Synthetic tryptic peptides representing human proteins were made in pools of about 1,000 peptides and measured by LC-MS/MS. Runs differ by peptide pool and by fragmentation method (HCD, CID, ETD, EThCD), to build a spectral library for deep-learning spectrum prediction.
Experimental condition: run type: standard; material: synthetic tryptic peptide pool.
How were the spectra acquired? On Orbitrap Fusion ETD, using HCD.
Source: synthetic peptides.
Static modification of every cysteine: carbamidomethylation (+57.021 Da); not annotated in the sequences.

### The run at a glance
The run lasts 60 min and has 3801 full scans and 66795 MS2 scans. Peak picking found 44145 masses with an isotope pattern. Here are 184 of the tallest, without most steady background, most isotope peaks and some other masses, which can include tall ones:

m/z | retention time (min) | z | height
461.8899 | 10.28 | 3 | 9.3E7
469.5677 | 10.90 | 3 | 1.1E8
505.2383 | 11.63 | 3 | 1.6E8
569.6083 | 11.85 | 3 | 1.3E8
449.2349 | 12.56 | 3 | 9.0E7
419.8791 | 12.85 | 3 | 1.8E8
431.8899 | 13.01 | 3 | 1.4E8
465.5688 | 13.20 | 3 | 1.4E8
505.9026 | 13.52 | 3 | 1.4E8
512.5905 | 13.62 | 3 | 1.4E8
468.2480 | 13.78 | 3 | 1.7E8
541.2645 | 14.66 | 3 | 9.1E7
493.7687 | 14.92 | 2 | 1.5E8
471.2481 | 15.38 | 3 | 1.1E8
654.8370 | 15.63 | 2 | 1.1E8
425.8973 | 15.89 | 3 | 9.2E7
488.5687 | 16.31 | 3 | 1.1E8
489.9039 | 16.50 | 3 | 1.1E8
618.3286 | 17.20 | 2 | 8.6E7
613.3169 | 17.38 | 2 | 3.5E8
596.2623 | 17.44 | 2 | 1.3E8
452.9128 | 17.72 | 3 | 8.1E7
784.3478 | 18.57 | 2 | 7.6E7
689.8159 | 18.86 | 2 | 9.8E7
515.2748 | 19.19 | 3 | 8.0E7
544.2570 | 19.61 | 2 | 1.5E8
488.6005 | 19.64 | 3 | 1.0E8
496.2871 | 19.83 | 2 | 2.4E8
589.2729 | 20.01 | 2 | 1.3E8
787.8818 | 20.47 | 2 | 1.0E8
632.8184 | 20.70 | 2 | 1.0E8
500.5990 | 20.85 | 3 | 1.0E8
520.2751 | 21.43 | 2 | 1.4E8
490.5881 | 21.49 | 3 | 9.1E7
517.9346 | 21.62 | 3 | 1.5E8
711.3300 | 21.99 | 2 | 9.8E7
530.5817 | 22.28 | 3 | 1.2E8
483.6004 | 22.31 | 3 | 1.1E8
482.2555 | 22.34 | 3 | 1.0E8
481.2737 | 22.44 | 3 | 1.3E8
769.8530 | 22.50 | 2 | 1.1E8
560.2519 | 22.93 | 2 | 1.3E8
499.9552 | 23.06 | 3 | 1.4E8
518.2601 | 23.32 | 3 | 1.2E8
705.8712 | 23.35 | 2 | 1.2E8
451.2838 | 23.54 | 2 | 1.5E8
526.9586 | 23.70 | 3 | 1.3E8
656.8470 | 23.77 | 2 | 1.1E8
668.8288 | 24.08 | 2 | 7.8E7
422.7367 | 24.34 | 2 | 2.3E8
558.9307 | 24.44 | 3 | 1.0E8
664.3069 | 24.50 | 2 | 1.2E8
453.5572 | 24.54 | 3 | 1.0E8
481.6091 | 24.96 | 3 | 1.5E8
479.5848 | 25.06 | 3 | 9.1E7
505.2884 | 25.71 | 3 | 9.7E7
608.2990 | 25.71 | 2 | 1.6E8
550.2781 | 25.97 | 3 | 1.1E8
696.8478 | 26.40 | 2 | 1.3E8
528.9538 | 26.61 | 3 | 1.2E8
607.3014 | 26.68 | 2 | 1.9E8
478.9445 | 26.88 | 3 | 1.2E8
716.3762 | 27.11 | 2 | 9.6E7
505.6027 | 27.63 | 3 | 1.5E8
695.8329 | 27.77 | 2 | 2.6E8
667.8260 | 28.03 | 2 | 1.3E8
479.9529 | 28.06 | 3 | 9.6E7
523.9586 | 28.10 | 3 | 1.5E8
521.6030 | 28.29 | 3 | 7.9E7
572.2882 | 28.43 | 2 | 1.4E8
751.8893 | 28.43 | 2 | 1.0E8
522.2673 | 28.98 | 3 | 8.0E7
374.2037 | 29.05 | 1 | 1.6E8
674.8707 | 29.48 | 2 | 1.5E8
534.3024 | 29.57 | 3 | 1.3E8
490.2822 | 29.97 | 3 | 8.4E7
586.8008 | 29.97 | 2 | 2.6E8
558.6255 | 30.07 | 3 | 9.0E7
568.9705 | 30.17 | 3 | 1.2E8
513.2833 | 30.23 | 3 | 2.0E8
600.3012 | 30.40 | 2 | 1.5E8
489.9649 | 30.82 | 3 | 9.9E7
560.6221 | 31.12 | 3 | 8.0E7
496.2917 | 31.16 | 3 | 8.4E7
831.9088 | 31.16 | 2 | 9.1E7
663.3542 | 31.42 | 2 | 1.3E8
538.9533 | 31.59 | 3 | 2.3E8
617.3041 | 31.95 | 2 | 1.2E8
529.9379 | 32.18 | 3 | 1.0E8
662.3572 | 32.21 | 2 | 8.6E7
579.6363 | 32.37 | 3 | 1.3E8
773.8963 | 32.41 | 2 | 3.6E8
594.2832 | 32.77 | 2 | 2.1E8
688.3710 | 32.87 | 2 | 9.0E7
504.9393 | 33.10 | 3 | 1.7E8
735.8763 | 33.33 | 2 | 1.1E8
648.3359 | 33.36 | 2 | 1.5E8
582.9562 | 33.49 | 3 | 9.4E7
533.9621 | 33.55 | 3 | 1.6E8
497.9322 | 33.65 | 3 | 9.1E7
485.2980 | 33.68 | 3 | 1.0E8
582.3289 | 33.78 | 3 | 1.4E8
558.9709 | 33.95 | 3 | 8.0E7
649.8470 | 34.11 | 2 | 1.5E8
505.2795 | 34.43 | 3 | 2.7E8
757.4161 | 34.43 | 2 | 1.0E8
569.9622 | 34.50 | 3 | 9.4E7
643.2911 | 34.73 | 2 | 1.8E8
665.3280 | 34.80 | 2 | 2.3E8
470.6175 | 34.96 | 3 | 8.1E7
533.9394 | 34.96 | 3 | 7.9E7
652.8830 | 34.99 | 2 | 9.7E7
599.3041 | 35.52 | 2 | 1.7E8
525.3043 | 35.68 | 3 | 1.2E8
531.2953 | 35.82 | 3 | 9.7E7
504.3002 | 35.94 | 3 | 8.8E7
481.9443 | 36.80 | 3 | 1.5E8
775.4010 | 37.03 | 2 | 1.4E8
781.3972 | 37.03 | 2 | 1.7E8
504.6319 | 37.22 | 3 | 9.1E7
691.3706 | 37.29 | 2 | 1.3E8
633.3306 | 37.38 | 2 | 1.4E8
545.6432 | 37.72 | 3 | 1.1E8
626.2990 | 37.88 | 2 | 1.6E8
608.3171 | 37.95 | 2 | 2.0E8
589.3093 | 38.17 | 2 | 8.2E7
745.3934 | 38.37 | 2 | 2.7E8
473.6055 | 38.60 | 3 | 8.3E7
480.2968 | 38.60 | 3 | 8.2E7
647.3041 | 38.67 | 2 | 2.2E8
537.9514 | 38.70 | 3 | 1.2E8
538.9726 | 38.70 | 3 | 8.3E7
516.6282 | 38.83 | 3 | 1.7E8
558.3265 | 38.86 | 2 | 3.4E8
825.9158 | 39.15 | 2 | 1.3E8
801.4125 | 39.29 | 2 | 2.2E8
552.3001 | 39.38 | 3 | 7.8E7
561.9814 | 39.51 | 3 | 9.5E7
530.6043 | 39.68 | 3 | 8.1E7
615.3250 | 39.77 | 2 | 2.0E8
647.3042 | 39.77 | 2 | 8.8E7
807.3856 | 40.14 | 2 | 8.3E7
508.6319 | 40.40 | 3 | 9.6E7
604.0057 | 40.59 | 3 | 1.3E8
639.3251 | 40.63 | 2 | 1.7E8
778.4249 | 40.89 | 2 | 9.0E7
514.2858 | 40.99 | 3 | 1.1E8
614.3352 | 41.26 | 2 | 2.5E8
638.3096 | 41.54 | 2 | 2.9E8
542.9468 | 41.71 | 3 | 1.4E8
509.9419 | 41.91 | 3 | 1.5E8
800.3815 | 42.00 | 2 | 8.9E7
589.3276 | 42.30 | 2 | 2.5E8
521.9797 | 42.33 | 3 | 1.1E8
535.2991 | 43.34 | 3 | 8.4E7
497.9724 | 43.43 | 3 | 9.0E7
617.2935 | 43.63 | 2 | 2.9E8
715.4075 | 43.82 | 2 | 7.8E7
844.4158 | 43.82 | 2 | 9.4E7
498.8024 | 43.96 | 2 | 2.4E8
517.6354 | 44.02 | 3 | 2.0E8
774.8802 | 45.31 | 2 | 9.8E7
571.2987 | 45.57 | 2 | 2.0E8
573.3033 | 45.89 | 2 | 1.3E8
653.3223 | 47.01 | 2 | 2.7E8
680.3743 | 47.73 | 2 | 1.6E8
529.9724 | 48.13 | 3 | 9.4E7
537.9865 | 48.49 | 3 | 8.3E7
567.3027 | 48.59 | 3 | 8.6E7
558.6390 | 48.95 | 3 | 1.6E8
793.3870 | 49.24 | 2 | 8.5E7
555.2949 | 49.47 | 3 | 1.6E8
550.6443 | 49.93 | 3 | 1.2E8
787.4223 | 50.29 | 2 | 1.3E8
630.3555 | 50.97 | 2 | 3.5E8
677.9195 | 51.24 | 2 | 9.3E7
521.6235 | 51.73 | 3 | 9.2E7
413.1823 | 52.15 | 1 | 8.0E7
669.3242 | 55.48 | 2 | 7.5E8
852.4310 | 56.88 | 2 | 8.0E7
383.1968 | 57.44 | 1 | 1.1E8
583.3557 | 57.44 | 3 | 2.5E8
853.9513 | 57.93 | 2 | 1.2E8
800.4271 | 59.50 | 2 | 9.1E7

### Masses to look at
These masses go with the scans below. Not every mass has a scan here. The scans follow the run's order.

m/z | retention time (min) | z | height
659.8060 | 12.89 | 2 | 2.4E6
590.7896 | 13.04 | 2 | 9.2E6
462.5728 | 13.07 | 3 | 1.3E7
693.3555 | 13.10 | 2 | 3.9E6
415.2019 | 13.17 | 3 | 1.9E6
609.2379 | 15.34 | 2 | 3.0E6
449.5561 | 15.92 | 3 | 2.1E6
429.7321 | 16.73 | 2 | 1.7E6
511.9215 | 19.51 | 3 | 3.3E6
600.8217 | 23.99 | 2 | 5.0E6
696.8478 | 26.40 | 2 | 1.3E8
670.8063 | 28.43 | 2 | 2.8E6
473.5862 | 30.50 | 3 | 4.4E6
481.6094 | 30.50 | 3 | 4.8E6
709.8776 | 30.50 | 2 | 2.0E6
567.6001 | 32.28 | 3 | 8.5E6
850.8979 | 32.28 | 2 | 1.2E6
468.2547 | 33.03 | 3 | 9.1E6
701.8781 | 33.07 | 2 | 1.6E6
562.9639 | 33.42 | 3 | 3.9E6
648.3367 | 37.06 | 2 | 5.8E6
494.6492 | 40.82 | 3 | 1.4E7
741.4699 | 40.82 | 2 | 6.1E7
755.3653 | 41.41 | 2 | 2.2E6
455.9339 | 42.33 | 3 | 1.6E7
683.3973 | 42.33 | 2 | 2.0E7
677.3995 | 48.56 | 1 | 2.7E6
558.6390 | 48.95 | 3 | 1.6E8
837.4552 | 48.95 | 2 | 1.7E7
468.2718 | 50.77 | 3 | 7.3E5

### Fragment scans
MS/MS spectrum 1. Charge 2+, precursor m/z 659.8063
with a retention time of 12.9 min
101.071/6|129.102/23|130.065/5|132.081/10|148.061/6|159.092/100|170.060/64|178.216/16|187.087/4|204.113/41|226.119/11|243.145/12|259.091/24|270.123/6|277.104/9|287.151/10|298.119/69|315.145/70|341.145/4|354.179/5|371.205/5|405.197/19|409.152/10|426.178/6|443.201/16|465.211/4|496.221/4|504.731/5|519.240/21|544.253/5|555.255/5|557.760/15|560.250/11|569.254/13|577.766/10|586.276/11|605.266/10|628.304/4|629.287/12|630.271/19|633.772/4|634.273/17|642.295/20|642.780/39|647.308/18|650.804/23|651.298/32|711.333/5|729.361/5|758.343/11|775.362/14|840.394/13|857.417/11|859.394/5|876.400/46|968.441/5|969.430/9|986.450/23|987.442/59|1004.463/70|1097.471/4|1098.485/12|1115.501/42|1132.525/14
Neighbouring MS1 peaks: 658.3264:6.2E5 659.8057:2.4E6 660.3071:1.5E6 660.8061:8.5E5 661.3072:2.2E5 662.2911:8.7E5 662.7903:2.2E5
Interpreted peaks: y1 = 148.061, y2 = 277.104, y3 = 405.197, y4 = 519.240, y5 = 647.308, y6 = 775.362, y7 = 876.400, y8 = 1004.463, y9 = 1132.525, b2 = 315.145, b3 = 443.201, b4 = 544.253, b9(2+) = 586.276, y2-H2O = 259.091, y5-H2O = 629.287, y5-NH3 = 630.271, y6-NH3 = 758.343, y7-NH3 = 859.394, y8-H2O = 986.450, y8-NH3 = 987.442, y9-NH3 = 1115.501, y9-H2O(2+) = 557.760, b2-NH3 = 298.119, b3-NH3 = 426.178, b9-NH3(2+) = 577.766, a2 = 287.151, prec-H2O(2+) = 650.804, prec-NH3(2+) = 651.298, int(NK) = 243.145, int(QNK) = 371.205, immonium Q = 101.071, immonium W = 159.092
Match: WQQTQQNKEE - firm

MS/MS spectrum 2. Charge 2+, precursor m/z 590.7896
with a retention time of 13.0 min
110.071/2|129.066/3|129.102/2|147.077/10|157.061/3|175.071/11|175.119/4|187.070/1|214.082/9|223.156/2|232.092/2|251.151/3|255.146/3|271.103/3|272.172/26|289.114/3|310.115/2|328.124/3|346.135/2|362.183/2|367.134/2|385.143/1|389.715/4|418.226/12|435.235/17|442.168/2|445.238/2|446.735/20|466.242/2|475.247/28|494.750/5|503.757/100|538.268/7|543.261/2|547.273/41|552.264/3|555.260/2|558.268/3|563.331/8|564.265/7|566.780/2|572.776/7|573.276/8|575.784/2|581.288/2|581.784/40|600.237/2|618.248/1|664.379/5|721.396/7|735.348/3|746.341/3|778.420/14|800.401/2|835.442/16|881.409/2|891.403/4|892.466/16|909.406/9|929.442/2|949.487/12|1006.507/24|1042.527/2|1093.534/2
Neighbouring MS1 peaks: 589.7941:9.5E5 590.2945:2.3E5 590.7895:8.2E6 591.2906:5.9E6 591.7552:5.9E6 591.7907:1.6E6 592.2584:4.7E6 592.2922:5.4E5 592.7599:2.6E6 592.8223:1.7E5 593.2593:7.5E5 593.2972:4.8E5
Interpreted peaks: y1 = 175.119, y2 = 272.172, y3 = 435.235, y4 = 563.331, y5 = 664.379, y6 = 721.396, y7 = 778.420, y7(2+) = 389.715, y8 = 835.442, y8(2+) = 418.226, y9 = 892.466, y9(2+) = 446.735, y10 = 949.487, y10(2+) = 475.247, y11 = 1006.507, y11(2+) = 503.757, y12 = 1093.534, y12(2+) = 547.273, b2 = 175.071, b3 = 232.092, b4 = 289.114, b5 = 346.135, b9 = 618.248, b10 = 746.341, b11 = 909.406, y2-NH3 = 255.146, y10-H2O(2+) = 466.242, y11-H2O(2+) = 494.750, y12-H2O(2+) = 538.268, b2-H2O = 157.061, b3-H2O = 214.082, b4-H2O = 271.103, b5-H2O = 328.124, b6-H2O = 385.143, b7-H2O = 442.168, b9-H2O = 600.237, b11-H2O = 891.403, a2 = 147.077, a11 = 881.409, prec-H2O(2+) = 581.784
Match: SSGGGGGGTKYPR - firm

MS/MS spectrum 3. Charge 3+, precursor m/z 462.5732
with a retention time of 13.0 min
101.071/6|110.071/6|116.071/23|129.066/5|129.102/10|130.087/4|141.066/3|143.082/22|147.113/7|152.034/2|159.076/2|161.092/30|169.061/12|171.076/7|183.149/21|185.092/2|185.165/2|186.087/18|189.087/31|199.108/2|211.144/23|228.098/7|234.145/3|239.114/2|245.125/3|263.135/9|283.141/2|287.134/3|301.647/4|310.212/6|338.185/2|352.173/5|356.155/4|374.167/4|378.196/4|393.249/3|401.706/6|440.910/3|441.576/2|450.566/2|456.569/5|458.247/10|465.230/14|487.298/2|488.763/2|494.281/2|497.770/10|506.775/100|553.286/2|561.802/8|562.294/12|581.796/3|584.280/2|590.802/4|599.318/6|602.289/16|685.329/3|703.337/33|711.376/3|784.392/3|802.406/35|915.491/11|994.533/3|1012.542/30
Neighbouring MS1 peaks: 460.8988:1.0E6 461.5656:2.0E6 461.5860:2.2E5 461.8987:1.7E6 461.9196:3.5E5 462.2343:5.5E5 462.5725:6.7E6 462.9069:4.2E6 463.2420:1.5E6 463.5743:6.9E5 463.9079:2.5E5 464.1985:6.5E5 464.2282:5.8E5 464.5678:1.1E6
Interpreted peaks: y1 = 147.113, y2 = 234.145, y3(2+) = 161.092, y4 = 378.196, y5 = 465.230, y6 = 602.289, y6(2+) = 301.647, y7 = 703.337, y7(2+) = 352.173, y8 = 802.406, y8(2+) = 401.706, y9 = 915.491, y9(2+) = 458.247, y10 = 1012.542, y10(2+) = 506.775, y12(2+) = 599.318, b2 = 189.087, b4 = 374.167, y1-H2O = 129.102, y1-NH3 = 130.087, y6-H2O = 584.280, y7-H2O = 685.329, y10-H2O = 994.533, y10-H2O(2+) = 497.770, y11-H2O(2+) = 561.802, y11-NH3(2+) = 562.294, y12-NH3(2+) = 590.802, b2-H2O = 171.076, b3-H2O = 228.098, b4-H2O = 356.155, prec-H2O(3+) = 456.569, int(TG-H2O) = 141.066, int(TG) = 159.076, int(PL-CO) = 183.149, int(GQ) = 186.087, int(PL) = 211.144, int(TH) = 239.114, int(GQP) = 283.141, int(TGQ) = 287.134, int(PLV) = 310.212, int(VTH) = 338.185, immonium Q = 101.071, immonium H = 110.071
Match: STGQPLVTHSGSSK - firm

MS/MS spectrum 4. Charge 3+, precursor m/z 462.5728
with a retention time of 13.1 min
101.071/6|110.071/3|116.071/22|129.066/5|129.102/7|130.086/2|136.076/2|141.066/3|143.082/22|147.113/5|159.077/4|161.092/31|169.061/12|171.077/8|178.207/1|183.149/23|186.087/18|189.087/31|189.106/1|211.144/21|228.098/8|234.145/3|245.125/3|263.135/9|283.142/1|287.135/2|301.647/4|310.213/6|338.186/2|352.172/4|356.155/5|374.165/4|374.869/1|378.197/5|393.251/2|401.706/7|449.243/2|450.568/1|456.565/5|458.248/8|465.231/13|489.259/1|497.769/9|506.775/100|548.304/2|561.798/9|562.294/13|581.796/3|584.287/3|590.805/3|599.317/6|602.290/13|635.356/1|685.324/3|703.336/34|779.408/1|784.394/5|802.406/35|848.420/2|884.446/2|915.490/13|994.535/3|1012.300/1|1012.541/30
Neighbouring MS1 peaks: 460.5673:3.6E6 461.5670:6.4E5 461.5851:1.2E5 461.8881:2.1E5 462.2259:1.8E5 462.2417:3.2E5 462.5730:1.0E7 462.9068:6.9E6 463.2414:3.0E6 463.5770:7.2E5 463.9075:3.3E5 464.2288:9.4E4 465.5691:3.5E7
The same precursor as scan 3 and at about the same time. The peaks in common include scan 3's y7(2+), y8, y8(2+), y9, y9(2+), y10, y10(2+) and y12(2+).
Interpreted peaks: y1 = 147.113, y2 = 234.145, y3(2+) = 161.092, y4 = 378.197, y5 = 465.231, y6 = 602.290, y6(2+) = 301.647, y7 = 703.336, y7(2+) = 352.172, y8 = 802.406, y8(2+) = 401.706, y9 = 915.490, y9(2+) = 458.248, y10 = 1012.541, y10(2+) = 506.775, y12(2+) = 599.317, b2 = 189.087, b4 = 374.165, y1-H2O = 129.102, y1-NH3 = 130.086, y7-H2O = 685.324, y9-H2O(2+) = 449.243, y10-H2O = 994.535, y10-H2O(2+) = 497.769, y11-H2O(2+) = 561.798, y11-NH3(2+) = 562.294, y12-NH3(2+) = 590.805, b2-H2O = 171.077, b3-H2O = 228.098, b4-H2O = 356.155, prec-H2O(3+) = 456.565, int(TG-H2O) = 141.066, int(TG) = 159.077, int(PL-CO) = 183.149, int(GQ) = 186.087, int(PL) = 211.144, int(GQP) = 283.142, int(TGQ) = 287.135, int(PLV) = 310.213, int(VTH) = 338.186, int(PLVTHS) = 635.356, immonium Q = 101.071, immonium H = 110.071
Match: STGQPLVTHSGSSK - firm

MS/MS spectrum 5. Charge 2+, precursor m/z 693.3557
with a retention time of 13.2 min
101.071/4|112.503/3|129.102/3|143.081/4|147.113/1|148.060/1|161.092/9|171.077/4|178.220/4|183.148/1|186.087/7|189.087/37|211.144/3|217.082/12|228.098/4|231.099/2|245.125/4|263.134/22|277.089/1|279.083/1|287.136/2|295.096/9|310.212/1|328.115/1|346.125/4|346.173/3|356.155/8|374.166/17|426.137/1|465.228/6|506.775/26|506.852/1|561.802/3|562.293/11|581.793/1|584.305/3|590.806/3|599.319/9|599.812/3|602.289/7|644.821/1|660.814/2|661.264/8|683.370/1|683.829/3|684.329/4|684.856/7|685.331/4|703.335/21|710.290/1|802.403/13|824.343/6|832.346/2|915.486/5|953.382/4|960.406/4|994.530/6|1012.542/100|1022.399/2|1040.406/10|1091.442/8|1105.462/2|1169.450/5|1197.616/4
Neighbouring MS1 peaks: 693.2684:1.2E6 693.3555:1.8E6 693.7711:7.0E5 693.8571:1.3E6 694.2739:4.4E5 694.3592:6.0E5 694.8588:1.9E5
The same neutral mass as scan 4, in a different charge state and at about the same time. The peaks in common include scan 4's y5, y6, y7, y8, y9, y10, y10(2+) and y12(2+).
Interpreted peaks: y1 = 147.113, y5 = 465.228, y6 = 602.289, y7 = 703.335, y8 = 802.403, y9 = 915.486, y10 = 1012.542, y10(2+) = 506.775, y12 = 1197.616, y12(2+) = 599.319, b2 = 189.087, b4 = 374.166, b6 = 584.305, b7 = 683.370, y1-H2O = 129.102, y7-H2O = 685.331, y10-H2O = 994.530, y11-H2O(2+) = 561.802, y11-NH3(2+) = 562.293, y12-NH3(2+) = 590.806, b2-H2O = 171.077, b3-H2O = 228.098, b4-H2O = 356.155, a2 = 161.092, a4 = 346.173, int(PL-CO) = 183.148, int(GQ) = 186.087, int(PL) = 211.144, int(TGQ) = 287.136, int(PLV) = 310.212, immonium Q = 101.071, y12(2+) 13C = 599.812
Match: STGQPLVTHSGSSK - firm

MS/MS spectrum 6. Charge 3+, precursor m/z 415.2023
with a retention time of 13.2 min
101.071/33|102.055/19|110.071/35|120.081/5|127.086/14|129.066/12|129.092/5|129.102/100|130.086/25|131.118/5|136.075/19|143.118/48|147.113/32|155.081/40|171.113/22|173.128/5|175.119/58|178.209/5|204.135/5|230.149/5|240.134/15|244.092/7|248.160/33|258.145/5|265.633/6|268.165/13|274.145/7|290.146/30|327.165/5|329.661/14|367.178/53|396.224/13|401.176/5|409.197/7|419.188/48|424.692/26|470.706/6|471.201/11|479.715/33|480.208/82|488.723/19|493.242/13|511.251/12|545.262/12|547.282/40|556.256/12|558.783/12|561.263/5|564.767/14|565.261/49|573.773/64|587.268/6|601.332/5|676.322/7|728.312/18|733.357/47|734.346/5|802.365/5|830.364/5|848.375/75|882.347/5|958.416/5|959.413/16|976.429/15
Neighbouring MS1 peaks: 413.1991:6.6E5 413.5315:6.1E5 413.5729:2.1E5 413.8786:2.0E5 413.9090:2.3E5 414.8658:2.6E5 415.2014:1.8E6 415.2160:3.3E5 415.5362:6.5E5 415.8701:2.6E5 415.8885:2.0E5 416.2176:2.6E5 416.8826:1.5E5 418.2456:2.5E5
Interpreted peaks: none made
Match: none found

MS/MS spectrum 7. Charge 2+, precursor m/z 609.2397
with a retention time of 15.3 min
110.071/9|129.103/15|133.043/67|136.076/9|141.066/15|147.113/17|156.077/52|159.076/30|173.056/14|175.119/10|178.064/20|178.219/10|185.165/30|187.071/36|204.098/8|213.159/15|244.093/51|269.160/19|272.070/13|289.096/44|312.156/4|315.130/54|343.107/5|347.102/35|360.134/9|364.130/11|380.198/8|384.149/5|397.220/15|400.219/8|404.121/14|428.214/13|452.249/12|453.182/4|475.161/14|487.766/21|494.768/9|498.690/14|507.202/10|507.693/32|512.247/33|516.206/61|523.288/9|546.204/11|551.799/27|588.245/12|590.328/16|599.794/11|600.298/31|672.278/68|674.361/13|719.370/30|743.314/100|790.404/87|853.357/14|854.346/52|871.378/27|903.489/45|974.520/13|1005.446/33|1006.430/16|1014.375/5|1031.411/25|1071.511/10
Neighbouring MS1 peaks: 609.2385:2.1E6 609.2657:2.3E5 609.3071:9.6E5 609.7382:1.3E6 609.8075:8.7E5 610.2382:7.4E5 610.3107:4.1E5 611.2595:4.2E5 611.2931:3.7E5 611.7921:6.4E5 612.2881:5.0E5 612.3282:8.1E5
Interpreted peaks: y1 = 156.077, y2 = 269.160, y3 = 397.220, y4 = 512.247, y5 = 672.278, y6 = 743.314, y7 = 871.378, y8 = 1031.411, y8(2+) = 516.206, b2 = 187.071, b3 = 347.102, b4 = 475.161, b5 = 546.204, y3-NH3 = 380.198, y7-H2O = 853.357, y7-NH3 = 854.346, y8-NH3 = 1014.375, y8-H2O(2+) = 507.202, y8-NH3(2+) = 507.693, a2 = 159.076, int(DQ) = 244.093, int(CQ) = 289.096, int(CQA) = 360.134, int(CDQ) = 404.121, immonium H = 110.071, immonium C(cam) = 133.043
Match: GECQACDQLH - firm

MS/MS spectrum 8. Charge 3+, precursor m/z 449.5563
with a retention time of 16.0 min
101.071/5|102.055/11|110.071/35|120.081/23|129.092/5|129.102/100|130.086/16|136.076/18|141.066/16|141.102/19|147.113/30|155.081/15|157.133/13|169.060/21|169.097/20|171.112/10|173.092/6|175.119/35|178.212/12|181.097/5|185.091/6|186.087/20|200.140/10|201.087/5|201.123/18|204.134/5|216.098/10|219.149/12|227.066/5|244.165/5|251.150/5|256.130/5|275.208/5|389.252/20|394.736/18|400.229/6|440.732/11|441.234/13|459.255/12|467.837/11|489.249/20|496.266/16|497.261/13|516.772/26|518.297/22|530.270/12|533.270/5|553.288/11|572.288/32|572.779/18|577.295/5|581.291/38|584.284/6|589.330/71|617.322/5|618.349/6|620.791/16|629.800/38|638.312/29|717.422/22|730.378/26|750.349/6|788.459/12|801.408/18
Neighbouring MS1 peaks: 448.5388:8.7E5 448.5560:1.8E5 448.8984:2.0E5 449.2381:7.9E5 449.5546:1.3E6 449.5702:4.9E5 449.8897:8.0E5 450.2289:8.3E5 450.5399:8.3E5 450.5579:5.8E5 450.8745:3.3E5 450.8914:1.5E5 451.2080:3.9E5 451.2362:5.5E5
Interpreted peaks: y1 = 175.119, y3 = 389.252, y4 = 518.297, y5 = 589.330, y6 = 717.422, y7 = 788.459, y7(2+) = 394.736, y8(2+) = 459.255, y9(2+) = 516.772, y10(2+) = 581.291, y11(2+) = 638.312, b2 = 186.087, y10-NH3(2+) = 572.779, y11-NH3(2+) = 629.800, b2-NH3 = 169.060, immonium E = 102.055
Match: ANEDEAKAETIR - firm

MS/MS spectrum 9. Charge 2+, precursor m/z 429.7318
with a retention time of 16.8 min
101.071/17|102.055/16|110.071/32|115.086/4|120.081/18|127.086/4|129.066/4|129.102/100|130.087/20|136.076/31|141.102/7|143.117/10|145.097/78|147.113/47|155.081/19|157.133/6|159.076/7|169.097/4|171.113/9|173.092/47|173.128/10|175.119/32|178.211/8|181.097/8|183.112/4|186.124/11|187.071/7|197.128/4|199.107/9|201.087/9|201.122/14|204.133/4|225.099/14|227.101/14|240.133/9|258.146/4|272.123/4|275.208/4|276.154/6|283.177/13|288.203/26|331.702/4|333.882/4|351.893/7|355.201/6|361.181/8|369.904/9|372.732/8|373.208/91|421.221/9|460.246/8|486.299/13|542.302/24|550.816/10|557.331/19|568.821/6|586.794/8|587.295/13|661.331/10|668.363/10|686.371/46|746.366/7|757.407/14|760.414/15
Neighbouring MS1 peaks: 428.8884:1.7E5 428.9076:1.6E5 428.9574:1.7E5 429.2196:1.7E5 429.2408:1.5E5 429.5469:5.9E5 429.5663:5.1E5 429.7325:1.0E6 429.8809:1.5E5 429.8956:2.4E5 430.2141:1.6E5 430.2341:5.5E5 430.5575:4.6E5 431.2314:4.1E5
Interpreted peaks: y1 = 147.113, y2 = 276.154, y3 = 373.208, y4 = 486.299, y5 = 557.331, y6 = 686.371, y7 = 757.407, b2 = 173.092, y1-H2O = 129.102, y1-NH3 = 130.087, y2-H2O = 258.146, y3-H2O = 355.201, y6-H2O = 668.363, b2-H2O = 155.081, a2 = 145.097, prec-NH3(2+) = 421.221, int(PE-CO) = 199.107, int(AE) = 201.087, int(PE) = 227.101, int(AEA) = 272.123, immonium E = 102.055
Match: TAEALPEK - firm

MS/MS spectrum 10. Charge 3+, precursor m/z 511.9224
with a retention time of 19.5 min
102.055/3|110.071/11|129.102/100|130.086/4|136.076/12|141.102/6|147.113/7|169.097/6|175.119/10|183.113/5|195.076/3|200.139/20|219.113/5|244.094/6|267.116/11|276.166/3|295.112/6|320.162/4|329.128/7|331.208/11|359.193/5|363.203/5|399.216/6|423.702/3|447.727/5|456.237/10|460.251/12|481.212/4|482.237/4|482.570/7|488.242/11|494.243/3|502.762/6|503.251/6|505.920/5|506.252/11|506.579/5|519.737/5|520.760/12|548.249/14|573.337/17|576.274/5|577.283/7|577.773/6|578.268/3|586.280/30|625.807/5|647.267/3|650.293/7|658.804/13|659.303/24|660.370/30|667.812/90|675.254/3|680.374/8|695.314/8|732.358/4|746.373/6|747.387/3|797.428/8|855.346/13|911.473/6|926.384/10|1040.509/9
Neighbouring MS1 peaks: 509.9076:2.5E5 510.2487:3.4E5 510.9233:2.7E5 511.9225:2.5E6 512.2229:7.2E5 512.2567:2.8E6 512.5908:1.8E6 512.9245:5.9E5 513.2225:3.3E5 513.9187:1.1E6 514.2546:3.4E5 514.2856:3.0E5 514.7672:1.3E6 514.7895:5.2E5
Interpreted peaks: y1 = 175.119, y3 = 331.208, y4 = 460.251, y5 = 573.337, y6 = 660.370, y7 = 797.428, y7(2+) = 399.216, y8 = 911.473, y8(2+) = 456.237, y9 = 1040.509, y9(2+) = 520.760, y10(2+) = 586.280, y11(2+) = 667.812, y12(3+) = 488.242, b2 = 200.139, b3 = 363.203, b4 = 494.243, b8(2+) = 481.212, y8-NH3(2+) = 447.727, y10-NH3(2+) = 577.773, y11-H2O(2+) = 658.804, y11-NH3(2+) = 659.303, b2-NH3 = 183.113, prec-H2O(3+) = 505.920, prec-NH3(3+) = 506.252, int(EN) = 244.094, int(YM-CO) = 267.116, int(YM) = 295.112, immonium E = 102.055, immonium H = 110.071, immonium Y = 136.076, prec-NH3(3+) 13C = 506.579, y10-NH3(2+) 13C = 578.268
Match: AKYMENHSIEGVR - firm

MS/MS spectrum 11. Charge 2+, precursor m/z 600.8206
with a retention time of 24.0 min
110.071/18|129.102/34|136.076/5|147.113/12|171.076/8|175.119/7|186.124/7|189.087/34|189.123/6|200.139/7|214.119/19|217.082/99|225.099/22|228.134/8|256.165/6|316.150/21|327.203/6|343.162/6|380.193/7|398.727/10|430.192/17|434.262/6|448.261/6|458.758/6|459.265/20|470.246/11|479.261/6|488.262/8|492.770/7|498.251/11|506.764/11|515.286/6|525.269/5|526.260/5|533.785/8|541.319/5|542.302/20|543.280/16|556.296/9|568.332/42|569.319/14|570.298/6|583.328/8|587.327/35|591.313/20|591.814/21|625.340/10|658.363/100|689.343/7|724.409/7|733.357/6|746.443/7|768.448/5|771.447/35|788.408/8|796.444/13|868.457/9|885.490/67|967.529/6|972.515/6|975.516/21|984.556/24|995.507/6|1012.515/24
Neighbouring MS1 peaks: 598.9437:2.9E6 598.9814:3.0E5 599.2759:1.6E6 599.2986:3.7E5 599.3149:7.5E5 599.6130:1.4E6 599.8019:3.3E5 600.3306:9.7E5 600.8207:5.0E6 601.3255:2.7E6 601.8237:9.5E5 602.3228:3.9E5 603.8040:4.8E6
Interpreted peaks: y2 = 189.123, y4 = 459.265, y5 = 587.327, y6 = 658.363, y7 = 771.447, y8 = 885.490, y9 = 984.556, b2 = 217.082, b3 = 316.150, b4 = 430.192, b5 = 543.280, b9 = 1012.515, b9(2+) = 506.764, b10(2+) = 556.296, y5-NH3 = 570.298, y8-NH3 = 868.457, y9-NH3 = 967.529, b5-H2O = 525.269, b9-NH3(2+) = 498.251, a2 = 189.087, a5 = 515.286, prec-H2O(2+) = 591.814, int(VN-CO) = 186.124, int(NL-CO) = 200.139, int(VN) = 214.119, int(NL) = 228.134, int(VNL) = 327.203, int(EVN) = 343.162, int(AQRN) = 470.246
Match: SEVNLAQRNVA - firm

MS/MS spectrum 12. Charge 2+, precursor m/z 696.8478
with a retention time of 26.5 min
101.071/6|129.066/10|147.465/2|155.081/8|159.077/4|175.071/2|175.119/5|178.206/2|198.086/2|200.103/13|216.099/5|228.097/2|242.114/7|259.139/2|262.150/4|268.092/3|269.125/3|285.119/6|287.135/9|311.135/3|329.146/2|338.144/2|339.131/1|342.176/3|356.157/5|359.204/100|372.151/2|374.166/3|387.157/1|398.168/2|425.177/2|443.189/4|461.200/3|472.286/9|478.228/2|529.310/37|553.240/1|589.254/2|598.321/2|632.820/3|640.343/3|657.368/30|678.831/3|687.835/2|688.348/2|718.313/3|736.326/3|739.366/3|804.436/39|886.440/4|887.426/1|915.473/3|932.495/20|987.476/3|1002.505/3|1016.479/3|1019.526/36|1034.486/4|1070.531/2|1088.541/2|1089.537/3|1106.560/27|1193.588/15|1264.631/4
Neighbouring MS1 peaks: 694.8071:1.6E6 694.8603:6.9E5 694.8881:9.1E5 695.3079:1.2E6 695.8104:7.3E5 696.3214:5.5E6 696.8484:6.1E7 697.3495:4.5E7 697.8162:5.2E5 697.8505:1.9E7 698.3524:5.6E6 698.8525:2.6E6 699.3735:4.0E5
Interpreted peaks: y1 = 175.119, y2 = 262.150, y3 = 359.204, y4 = 472.286, y5 = 529.310, y6 = 657.368, y7 = 804.436, y8 = 932.495, y9 = 1019.526, y10 = 1106.560, y11 = 1193.588, y12 = 1264.631, y12(2+) = 632.820, b2 = 129.066, b3 = 200.103, b4 = 287.135, b5 = 374.166, b6 = 461.200, b7 = 589.254, b8 = 736.326, b11 = 1034.486, y3-NH3 = 342.176, y6-NH3 = 640.343, y8-NH3 = 915.473, y9-NH3 = 1002.505, y10-H2O = 1088.541, y10-NH3 = 1089.537, b4-H2O = 269.125, b5-H2O = 356.157, b6-H2O = 443.189, b8-H2O = 718.313, b11-H2O = 1016.479, a2 = 101.071, a4 = 259.139, prec-H2O(2+) = 687.835, int(AS) = 159.077, int(SS) = 175.071, int(SQ-H2O) = 198.086, int(SQ) = 216.099, prec-H2O(2+) 13C = 688.348
Match: GAASSSQFQGLPSR - firm

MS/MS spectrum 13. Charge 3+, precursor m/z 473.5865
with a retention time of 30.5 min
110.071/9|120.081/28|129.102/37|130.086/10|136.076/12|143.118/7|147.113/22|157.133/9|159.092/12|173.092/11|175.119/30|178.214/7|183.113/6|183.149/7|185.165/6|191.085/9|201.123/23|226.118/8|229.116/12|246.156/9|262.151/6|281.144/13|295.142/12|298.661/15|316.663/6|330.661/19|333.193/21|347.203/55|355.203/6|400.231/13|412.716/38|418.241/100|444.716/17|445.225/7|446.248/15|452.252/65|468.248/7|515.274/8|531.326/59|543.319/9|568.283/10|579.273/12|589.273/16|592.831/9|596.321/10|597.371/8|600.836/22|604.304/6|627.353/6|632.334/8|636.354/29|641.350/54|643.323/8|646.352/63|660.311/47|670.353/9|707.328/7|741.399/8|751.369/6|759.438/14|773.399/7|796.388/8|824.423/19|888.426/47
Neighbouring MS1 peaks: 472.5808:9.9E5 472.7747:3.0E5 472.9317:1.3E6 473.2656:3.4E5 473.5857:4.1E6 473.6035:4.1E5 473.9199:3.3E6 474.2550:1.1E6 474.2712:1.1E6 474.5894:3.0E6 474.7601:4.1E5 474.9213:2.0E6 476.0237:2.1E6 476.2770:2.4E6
Interpreted peaks: y1 = 175.119, y2 = 246.156, y3 = 347.203, y4 = 418.241, y5 = 531.326, y6 = 646.352, y7 = 759.438, y10(2+) = 543.319, y11(2+) = 600.836, y12(2+) = 636.354, b5 = 589.273, b5(2+) = 295.142, b6 = 660.311, b6(2+) = 330.661, b7 = 773.399, b8 = 888.426, b8(2+) = 444.716, y4-H2O = 400.231, y12-H2O(2+) = 627.353, b6-CH4SO = 596.321, b8-CH4SO = 824.423, a2 = 191.085, prec-CH4SO(3+) = 452.252, int(AT) = 173.092, int(LD-CO) = 201.123, int(LD) = 229.116, b8(2+) 13C = 445.225
Match: M[Oxidation]ADRVALDLATAR - firm

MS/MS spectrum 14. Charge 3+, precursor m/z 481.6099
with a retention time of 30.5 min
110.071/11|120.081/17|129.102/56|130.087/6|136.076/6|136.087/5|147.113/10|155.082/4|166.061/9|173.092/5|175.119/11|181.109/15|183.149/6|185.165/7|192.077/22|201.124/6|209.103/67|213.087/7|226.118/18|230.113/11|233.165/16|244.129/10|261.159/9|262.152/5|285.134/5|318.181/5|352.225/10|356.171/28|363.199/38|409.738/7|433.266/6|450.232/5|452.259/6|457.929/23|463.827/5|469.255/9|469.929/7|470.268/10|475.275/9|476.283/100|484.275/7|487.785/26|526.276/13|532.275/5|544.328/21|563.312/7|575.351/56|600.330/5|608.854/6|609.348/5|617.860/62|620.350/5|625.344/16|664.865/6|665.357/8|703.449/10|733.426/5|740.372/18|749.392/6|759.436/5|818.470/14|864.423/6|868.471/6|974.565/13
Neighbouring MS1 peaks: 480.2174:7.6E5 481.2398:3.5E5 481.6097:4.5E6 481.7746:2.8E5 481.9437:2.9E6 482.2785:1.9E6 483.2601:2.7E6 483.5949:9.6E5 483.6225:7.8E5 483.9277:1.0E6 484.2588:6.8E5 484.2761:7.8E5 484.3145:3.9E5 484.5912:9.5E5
Interpreted peaks: y1 = 175.119, y2 = 262.152, y3 = 363.199, y4 = 476.283, y5 = 575.351, y6 = 703.449, y6(2+) = 352.225, y7 = 818.470, y7(2+) = 409.738, y9 = 974.565, y9(2+) = 487.785, y10(2+) = 544.328, y11(2+) = 617.860, y12(3+) = 457.929, b2 = 209.103, b3 = 356.171, b4 = 469.255, b5 = 526.276, b6 = 625.344, b7 = 740.372, b8 = 868.471, b9(2+) = 484.275, y11-H2O(2+) = 608.854, y11-NH3(2+) = 609.348, a2 = 181.109, int(FL-CO) = 233.165, int(DK) = 244.129, int(FL) = 261.159, int(HF) = 285.134, int(FLG) = 318.181, immonium H = 110.071, immonium F = 120.081
Match: AHFLGVDKVITSR - firm

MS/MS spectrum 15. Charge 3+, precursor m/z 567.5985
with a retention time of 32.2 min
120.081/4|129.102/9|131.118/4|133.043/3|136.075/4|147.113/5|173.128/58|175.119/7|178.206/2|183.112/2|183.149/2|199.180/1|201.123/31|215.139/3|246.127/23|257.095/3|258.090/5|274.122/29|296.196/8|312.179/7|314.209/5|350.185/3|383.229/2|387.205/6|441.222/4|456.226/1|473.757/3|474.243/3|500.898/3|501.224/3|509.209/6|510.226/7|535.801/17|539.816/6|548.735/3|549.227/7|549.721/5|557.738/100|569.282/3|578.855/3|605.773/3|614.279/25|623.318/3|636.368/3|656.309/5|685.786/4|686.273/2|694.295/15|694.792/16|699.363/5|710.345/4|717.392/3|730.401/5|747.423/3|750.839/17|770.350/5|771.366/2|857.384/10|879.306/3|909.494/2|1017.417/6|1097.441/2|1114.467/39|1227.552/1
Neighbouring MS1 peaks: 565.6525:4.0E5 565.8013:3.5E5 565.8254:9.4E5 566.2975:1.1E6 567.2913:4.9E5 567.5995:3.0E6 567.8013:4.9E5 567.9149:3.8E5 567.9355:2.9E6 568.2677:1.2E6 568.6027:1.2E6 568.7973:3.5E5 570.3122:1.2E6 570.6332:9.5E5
Interpreted peaks: y1 = 175.119, y2 = 312.179, y3 = 441.222, y4 = 569.282, y5 = 656.309, y6 = 770.350, y7 = 857.384, y8 = 1017.417, y8(2+) = 509.209, y9 = 1114.467, y9(2+) = 557.738, y10 = 1227.552, y10(2+) = 614.279, y11(2+) = 694.295, y12(2+) = 750.839, y12(3+) = 500.898, b2 = 201.123, b3 = 314.209, b4 = 474.243, y9-NH3 = 1097.441, y9-H2O(2+) = 548.735, y9-NH3(2+) = 549.227, y10-NH3(2+) = 605.773, y11-NH3(2+) = 685.786, b2-H2O = 183.112, b3-H2O = 296.196, b4-H2O = 456.226, a2 = 173.128, int(LC-CO) = 246.127, int(PC) = 258.090, int(LC) = 274.122, int(LLC) = 387.205, immonium C(cam) = 133.043, y12(3+) 13C = 501.224, y9-NH3(2+) 13C = 549.721, y11(2+) 13C = 694.792, y6 13C = 771.366
Match: SLLCLPCSNSQEHR - firm

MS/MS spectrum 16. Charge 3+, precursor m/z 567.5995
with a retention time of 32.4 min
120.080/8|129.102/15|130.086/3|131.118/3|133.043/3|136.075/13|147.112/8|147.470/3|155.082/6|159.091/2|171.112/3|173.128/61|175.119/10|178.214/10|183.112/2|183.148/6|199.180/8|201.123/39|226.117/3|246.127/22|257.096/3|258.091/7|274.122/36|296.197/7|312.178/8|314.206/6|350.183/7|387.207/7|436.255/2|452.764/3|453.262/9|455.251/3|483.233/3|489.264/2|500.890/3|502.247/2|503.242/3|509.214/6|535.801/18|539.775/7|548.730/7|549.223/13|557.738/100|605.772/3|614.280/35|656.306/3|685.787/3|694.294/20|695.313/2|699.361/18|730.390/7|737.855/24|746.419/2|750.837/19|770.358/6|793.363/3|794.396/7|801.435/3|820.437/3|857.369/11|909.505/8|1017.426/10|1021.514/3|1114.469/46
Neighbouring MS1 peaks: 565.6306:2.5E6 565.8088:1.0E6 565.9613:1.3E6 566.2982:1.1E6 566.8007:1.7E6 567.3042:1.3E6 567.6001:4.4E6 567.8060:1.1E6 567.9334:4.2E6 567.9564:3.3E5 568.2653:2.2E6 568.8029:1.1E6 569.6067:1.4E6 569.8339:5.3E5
Same precursor as scan 15 and at about the same time. Recurring here: scan 15's y6, y8(2+), y9, y9(2+), y10(2+), y11(2+), y12(2+) and y12(3+).
Interpreted peaks: y1 = 175.119, y2 = 312.178, y5 = 656.306, y6 = 770.358, y8(2+) = 509.214, y9 = 1114.469, y9(2+) = 557.738, y10(2+) = 614.280, y11(2+) = 694.294, y12(2+) = 750.837, y12(3+) = 500.890, b2 = 201.123, b3 = 314.206, y9-H2O(2+) = 548.730, y9-NH3(2+) = 549.223, y10-NH3(2+) = 605.772, y11-NH3(2+) = 685.787, b2-H2O = 183.112, b3-H2O = 296.197, a2 = 173.128, int(LC-CO) = 246.127, int(PC) = 258.091, int(LC) = 274.122, int(LLC) = 387.207, immonium C(cam) = 133.043
Match: SLLCLPCSNSQEHR - firm

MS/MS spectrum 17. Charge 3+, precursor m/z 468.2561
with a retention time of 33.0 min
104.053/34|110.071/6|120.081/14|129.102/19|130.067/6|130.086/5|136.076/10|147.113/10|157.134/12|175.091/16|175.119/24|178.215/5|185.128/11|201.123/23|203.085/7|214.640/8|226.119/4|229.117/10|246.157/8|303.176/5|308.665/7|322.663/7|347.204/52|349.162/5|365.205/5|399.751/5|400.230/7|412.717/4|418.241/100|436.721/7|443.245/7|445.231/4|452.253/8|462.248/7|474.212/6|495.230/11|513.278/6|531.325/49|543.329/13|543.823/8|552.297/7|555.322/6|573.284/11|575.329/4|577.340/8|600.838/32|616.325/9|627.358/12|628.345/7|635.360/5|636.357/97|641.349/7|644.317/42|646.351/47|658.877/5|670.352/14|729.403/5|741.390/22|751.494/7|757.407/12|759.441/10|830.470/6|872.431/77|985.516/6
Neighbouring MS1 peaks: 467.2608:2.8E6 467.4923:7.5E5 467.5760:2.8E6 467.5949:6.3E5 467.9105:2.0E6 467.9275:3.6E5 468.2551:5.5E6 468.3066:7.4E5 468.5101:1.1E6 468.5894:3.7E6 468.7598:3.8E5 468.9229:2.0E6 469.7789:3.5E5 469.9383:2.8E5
Relative to scan 13, this peptide measures about 15.99 Da lighter. The peaks in common include that scan's y3, y4, y5, y6, y7, y10(2+), y11(2+) and y12(2+). Shifted by that mass, divided by the ion's charge: that scan's b5 to 573.284, b6 to 644.317, b6(2+) to 322.663, b7 to 757.407, b8 to 872.431.
Interpreted peaks: y1 = 175.119, y2 = 246.157, y3 = 347.204, y4 = 418.241, y5 = 531.325, y6 = 646.351, y7 = 759.441, y8 = 830.470, y10(2+) = 543.329, y11(2+) = 600.838, y12(2+) = 636.357, b2 = 203.085, b4 = 474.212, b5 = 573.284, b6 = 644.317, b6(2+) = 322.663, b7 = 757.407, b8 = 872.431, b8(2+) = 436.721, b9 = 985.516, y4-H2O = 400.230, y6-H2O = 628.345, y12-H2O(2+) = 627.358, a2 = 175.091, a6 = 616.325, a7 = 729.403, prec-H2O(3+) = 462.248, int(AL-CO) = 157.134, int(AL) = 185.128, int(LD-CO) = 201.123, int(LD) = 229.117, immonium M = 104.053, y10(2+) 13C = 543.823
Match: MADRVALDLATAR - firm

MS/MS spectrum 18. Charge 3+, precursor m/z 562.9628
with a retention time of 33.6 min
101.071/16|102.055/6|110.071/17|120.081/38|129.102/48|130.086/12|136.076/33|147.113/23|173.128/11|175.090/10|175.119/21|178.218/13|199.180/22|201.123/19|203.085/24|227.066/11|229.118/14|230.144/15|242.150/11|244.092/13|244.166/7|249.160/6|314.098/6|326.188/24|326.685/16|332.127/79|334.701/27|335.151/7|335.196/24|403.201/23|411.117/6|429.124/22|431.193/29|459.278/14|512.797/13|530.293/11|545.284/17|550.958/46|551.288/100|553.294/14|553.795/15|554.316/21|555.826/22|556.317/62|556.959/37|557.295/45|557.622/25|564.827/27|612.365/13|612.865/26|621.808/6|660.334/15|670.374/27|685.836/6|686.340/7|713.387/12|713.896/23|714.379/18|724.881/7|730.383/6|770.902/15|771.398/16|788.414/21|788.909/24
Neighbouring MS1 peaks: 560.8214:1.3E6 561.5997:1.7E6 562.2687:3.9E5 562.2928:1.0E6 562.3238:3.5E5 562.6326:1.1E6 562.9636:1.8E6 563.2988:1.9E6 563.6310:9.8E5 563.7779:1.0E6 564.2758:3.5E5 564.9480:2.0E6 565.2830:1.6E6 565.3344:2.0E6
Interpreted peaks: none made
Match: unidentified

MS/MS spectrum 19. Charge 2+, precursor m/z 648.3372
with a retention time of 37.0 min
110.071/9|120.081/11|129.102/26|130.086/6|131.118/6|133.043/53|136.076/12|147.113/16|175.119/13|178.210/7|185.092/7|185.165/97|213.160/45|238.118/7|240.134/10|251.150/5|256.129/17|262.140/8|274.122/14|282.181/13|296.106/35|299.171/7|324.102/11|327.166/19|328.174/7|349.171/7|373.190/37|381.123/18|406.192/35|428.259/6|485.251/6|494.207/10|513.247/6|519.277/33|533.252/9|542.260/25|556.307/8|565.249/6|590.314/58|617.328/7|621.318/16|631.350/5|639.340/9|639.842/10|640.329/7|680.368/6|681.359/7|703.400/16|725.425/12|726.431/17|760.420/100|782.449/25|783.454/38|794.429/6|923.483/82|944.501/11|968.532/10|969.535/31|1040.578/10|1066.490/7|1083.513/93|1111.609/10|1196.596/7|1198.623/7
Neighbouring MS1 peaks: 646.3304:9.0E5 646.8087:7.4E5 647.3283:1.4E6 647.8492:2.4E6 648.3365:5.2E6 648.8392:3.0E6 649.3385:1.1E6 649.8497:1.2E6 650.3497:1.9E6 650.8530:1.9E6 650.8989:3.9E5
Interpreted peaks: y1 = 147.113, y2 = 262.140, y3 = 349.171, y4 = 406.192, y5 = 519.277, y6 = 590.314, y7 = 703.400, y8 = 760.420, y9 = 923.483, y10 = 1083.513, y10(2+) = 542.260, y11 = 1196.596, b2 = 213.160, b3 = 373.190, y1-H2O = 129.102, y1-NH3 = 130.086, y10-NH3 = 1066.490, y10-H2O(2+) = 533.252, a2 = 185.165, int(LC) = 274.122, int(CY-CO) = 296.106, int(CY) = 324.102, int(CYG) = 381.123, int(LCYG) = 494.207, immonium C(cam) = 133.043, immonium Y = 136.076
Match: VLCYGIALGSDK - firm

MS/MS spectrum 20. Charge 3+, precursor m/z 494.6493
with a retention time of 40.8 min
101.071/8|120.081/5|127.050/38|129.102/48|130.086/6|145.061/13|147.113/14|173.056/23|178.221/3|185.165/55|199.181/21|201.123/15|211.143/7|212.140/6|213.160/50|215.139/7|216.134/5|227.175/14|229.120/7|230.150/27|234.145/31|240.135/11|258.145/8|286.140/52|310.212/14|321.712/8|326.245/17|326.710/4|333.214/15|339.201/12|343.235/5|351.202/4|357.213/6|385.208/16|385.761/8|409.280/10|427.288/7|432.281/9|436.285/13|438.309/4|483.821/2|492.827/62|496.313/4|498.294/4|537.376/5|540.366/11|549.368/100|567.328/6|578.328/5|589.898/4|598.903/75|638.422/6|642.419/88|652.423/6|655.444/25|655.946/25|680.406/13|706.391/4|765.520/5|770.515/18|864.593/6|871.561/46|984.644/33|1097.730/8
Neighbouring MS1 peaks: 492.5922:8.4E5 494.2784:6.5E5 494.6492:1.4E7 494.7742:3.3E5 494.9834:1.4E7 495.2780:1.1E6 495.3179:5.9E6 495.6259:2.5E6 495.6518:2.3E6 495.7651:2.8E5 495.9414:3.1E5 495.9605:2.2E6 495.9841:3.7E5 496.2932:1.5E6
Interpreted peaks: y1 = 147.113, y2 = 234.145, y3 = 333.214, y4 = 432.281, y6 = 642.419, y6(2+) = 321.712, y7 = 770.515, y7(2+) = 385.761, y8 = 871.561, y8(2+) = 436.285, y9 = 984.644, y9(2+) = 492.827, y10 = 1097.730, y10(2+) = 549.368, y11(2+) = 598.903, y12(2+) = 655.444, b2 = 173.056, b3 = 286.140, b4 = 385.208, b5 = 498.294, y1-H2O = 129.102, y1-NH3 = 130.086, y2-H2O = 216.134, y9-H2O(2+) = 483.821, y10-H2O(2+) = 540.366, y11-H2O(2+) = 589.898, a2 = 145.061, a3 = 258.145, a4 = 357.213, int(IV-CO) = 185.165, int(IL-CO) = 199.181, int(DI-CO) = 201.123, int(PL) = 211.143, int(TK-H2O) = 212.140, int(IV) = 213.160, int(LT) = 215.139, int(IL) = 227.175, int(DI) = 229.120, int(TK) = 230.150, int(PLV) = 310.212, int(IVI) = 326.245, int(LTK) = 343.235, int(PLVV) = 409.280, int(VILT) = 427.288, int(KPLV) = 438.309, int(PLVVS) = 496.313, y12(2+) 13C = 655.946
Match: GDIVILTKPLVVSK - firm

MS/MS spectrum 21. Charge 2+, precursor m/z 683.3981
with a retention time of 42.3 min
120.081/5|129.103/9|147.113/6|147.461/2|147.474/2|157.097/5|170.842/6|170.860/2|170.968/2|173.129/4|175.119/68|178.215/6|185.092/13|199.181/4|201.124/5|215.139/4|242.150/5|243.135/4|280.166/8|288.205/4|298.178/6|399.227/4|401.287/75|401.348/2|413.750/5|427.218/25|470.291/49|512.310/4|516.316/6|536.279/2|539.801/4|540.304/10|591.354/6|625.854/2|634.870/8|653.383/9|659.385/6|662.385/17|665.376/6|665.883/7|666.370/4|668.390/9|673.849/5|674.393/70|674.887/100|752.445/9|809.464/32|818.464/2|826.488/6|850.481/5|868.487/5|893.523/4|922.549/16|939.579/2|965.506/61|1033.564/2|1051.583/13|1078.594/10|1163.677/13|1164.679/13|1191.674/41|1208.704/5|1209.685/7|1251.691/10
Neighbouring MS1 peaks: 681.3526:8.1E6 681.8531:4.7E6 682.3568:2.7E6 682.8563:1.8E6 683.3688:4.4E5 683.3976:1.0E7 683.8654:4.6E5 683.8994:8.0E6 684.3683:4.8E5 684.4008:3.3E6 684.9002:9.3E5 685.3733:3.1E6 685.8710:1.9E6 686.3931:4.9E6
Interpreted peaks: y1 = 175.119, y2 = 288.205, y3 = 401.287, y4 = 516.316, y7 = 826.488, y7(2+) = 413.750, y8 = 939.579, y8(2+) = 470.291, y10(2+) = 591.354, y11(2+) = 634.870, b2 = 185.092, b3 = 298.178, b4 = 427.218, b5 = 540.304, b8 = 850.481, b9 = 965.506, b10 = 1078.594, b10(2+) = 539.801, b11 = 1191.674, y6-NH3 = 752.445, y7-NH3 = 809.464, y8-NH3 = 922.549, y9-NH3 = 1051.583, y10-NH3 = 1164.679, b3-H2O = 280.166, a2 = 157.097, a4 = 399.227, a5 = 512.310, a11 = 1163.677, prec-H2O(2+) = 674.393, prec-NH3(2+) = 674.887, int(SL-CO) = 173.129, int(SL) = 201.124, int(LE-CO) = 215.139, int(LE) = 243.135
Match: PSLELGPRDLIR - firm

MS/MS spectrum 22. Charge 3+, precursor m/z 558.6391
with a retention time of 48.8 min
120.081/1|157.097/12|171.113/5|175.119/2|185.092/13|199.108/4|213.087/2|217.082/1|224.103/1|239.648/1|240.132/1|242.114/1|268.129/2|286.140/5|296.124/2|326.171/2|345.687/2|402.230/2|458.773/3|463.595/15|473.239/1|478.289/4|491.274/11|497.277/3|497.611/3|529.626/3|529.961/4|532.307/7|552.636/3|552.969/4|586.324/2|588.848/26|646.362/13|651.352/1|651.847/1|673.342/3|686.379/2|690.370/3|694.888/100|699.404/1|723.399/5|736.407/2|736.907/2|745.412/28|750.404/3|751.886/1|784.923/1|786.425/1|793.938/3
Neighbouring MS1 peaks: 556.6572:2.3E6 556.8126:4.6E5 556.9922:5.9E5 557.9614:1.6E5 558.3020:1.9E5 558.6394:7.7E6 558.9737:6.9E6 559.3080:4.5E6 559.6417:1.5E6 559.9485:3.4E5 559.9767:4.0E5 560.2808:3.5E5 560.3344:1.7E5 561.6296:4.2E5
Interpreted peaks: y1 = 175.119, y3 = 478.289, y3(2+) = 239.648, y5 = 690.370, y5(2+) = 345.687, y6(2+) = 402.230, y7(2+) = 458.773, y8(2+) = 532.307, y9(2+) = 588.848, y10(2+) = 646.362, y11(2+) = 694.888, y11(3+) = 463.595, y12(2+) = 745.412, y12(3+) = 497.277, y13(2+) = 793.938, y13(3+) = 529.626, b2 = 185.092, b3 = 286.140, b13(2+) = 750.404, y5-NH3 = 673.342, y6-NH3 = 786.425, y11-NH3(2+) = 686.379, y12-H2O(2+) = 736.407, b3-H2O = 268.129, a2 = 157.097, prec-H2O(3+) = 552.636, prec-NH3(3+) = 552.969, int(PT-CO) = 171.113, int(PT) = 199.108, int(PD) = 213.087, int(PDL) = 326.171, int(PDLF) = 473.239, int(PDLFL) = 586.324, int(PDLFLL) = 699.404, immonium F = 120.081, y12(3+) 13C = 497.611, y13(3+) 13C = 529.961, y12-H2O(2+) 13C = 736.907
Match: SPTPDLFLLPDRFR - firm

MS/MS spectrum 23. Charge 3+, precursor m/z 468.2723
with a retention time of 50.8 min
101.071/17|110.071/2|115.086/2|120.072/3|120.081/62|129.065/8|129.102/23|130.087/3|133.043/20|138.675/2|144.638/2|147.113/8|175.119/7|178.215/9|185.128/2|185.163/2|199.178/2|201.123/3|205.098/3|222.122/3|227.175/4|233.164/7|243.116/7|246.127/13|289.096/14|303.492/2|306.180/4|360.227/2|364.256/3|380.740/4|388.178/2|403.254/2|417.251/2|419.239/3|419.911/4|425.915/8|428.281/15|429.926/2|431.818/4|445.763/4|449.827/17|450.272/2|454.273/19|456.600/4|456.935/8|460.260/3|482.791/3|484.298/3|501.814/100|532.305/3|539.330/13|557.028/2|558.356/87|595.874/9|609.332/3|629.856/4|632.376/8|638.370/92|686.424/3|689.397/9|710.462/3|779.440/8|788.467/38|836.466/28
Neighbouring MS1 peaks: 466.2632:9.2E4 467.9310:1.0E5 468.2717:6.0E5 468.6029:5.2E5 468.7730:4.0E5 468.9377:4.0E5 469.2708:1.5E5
Interpreted peaks: none made
Match: none found

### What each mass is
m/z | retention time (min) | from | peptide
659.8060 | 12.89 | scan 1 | WQQTQQNKEE
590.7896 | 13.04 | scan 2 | SSGGGGGGTKYPR
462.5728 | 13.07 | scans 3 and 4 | STGQPLVTHSGSSK
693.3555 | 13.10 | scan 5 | STGQPLVTHSGSSK
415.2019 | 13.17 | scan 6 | unassigned
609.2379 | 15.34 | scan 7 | GECQACDQLH
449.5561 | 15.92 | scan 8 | ANEDEAKAETIR
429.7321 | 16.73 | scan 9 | TAEALPEK
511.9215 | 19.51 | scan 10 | AKYMENHSIEGVR
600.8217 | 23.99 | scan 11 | SEVNLAQRNVA
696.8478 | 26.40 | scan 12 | GAASSSQFQGLPSR
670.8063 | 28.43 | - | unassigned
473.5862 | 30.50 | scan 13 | M[Oxidation]ADRVALDLATAR
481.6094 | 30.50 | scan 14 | AHFLGVDKVITSR
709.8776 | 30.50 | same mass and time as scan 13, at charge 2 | M[Oxidation]ADRVALDLATAR
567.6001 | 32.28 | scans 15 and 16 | SLLCLPCSNSQEHR
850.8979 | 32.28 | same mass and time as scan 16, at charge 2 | SLLCLPCSNSQEHR
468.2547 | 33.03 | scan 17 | MADRVALDLATAR
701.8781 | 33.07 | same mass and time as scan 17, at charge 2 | MADRVALDLATAR
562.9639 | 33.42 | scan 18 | unassigned
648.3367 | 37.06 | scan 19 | VLCYGIALGSDK
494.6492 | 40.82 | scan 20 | GDIVILTKPLVVSK
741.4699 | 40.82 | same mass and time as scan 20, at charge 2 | GDIVILTKPLVVSK
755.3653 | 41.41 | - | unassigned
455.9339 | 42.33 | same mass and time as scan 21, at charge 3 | PSLELGPRDLIR
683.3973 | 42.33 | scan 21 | PSLELGPRDLIR
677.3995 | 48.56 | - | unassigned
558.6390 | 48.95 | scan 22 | SPTPDLFLLPDRFR
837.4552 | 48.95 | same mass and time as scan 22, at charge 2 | SPTPDLFLLPDRFR
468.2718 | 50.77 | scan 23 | unassigned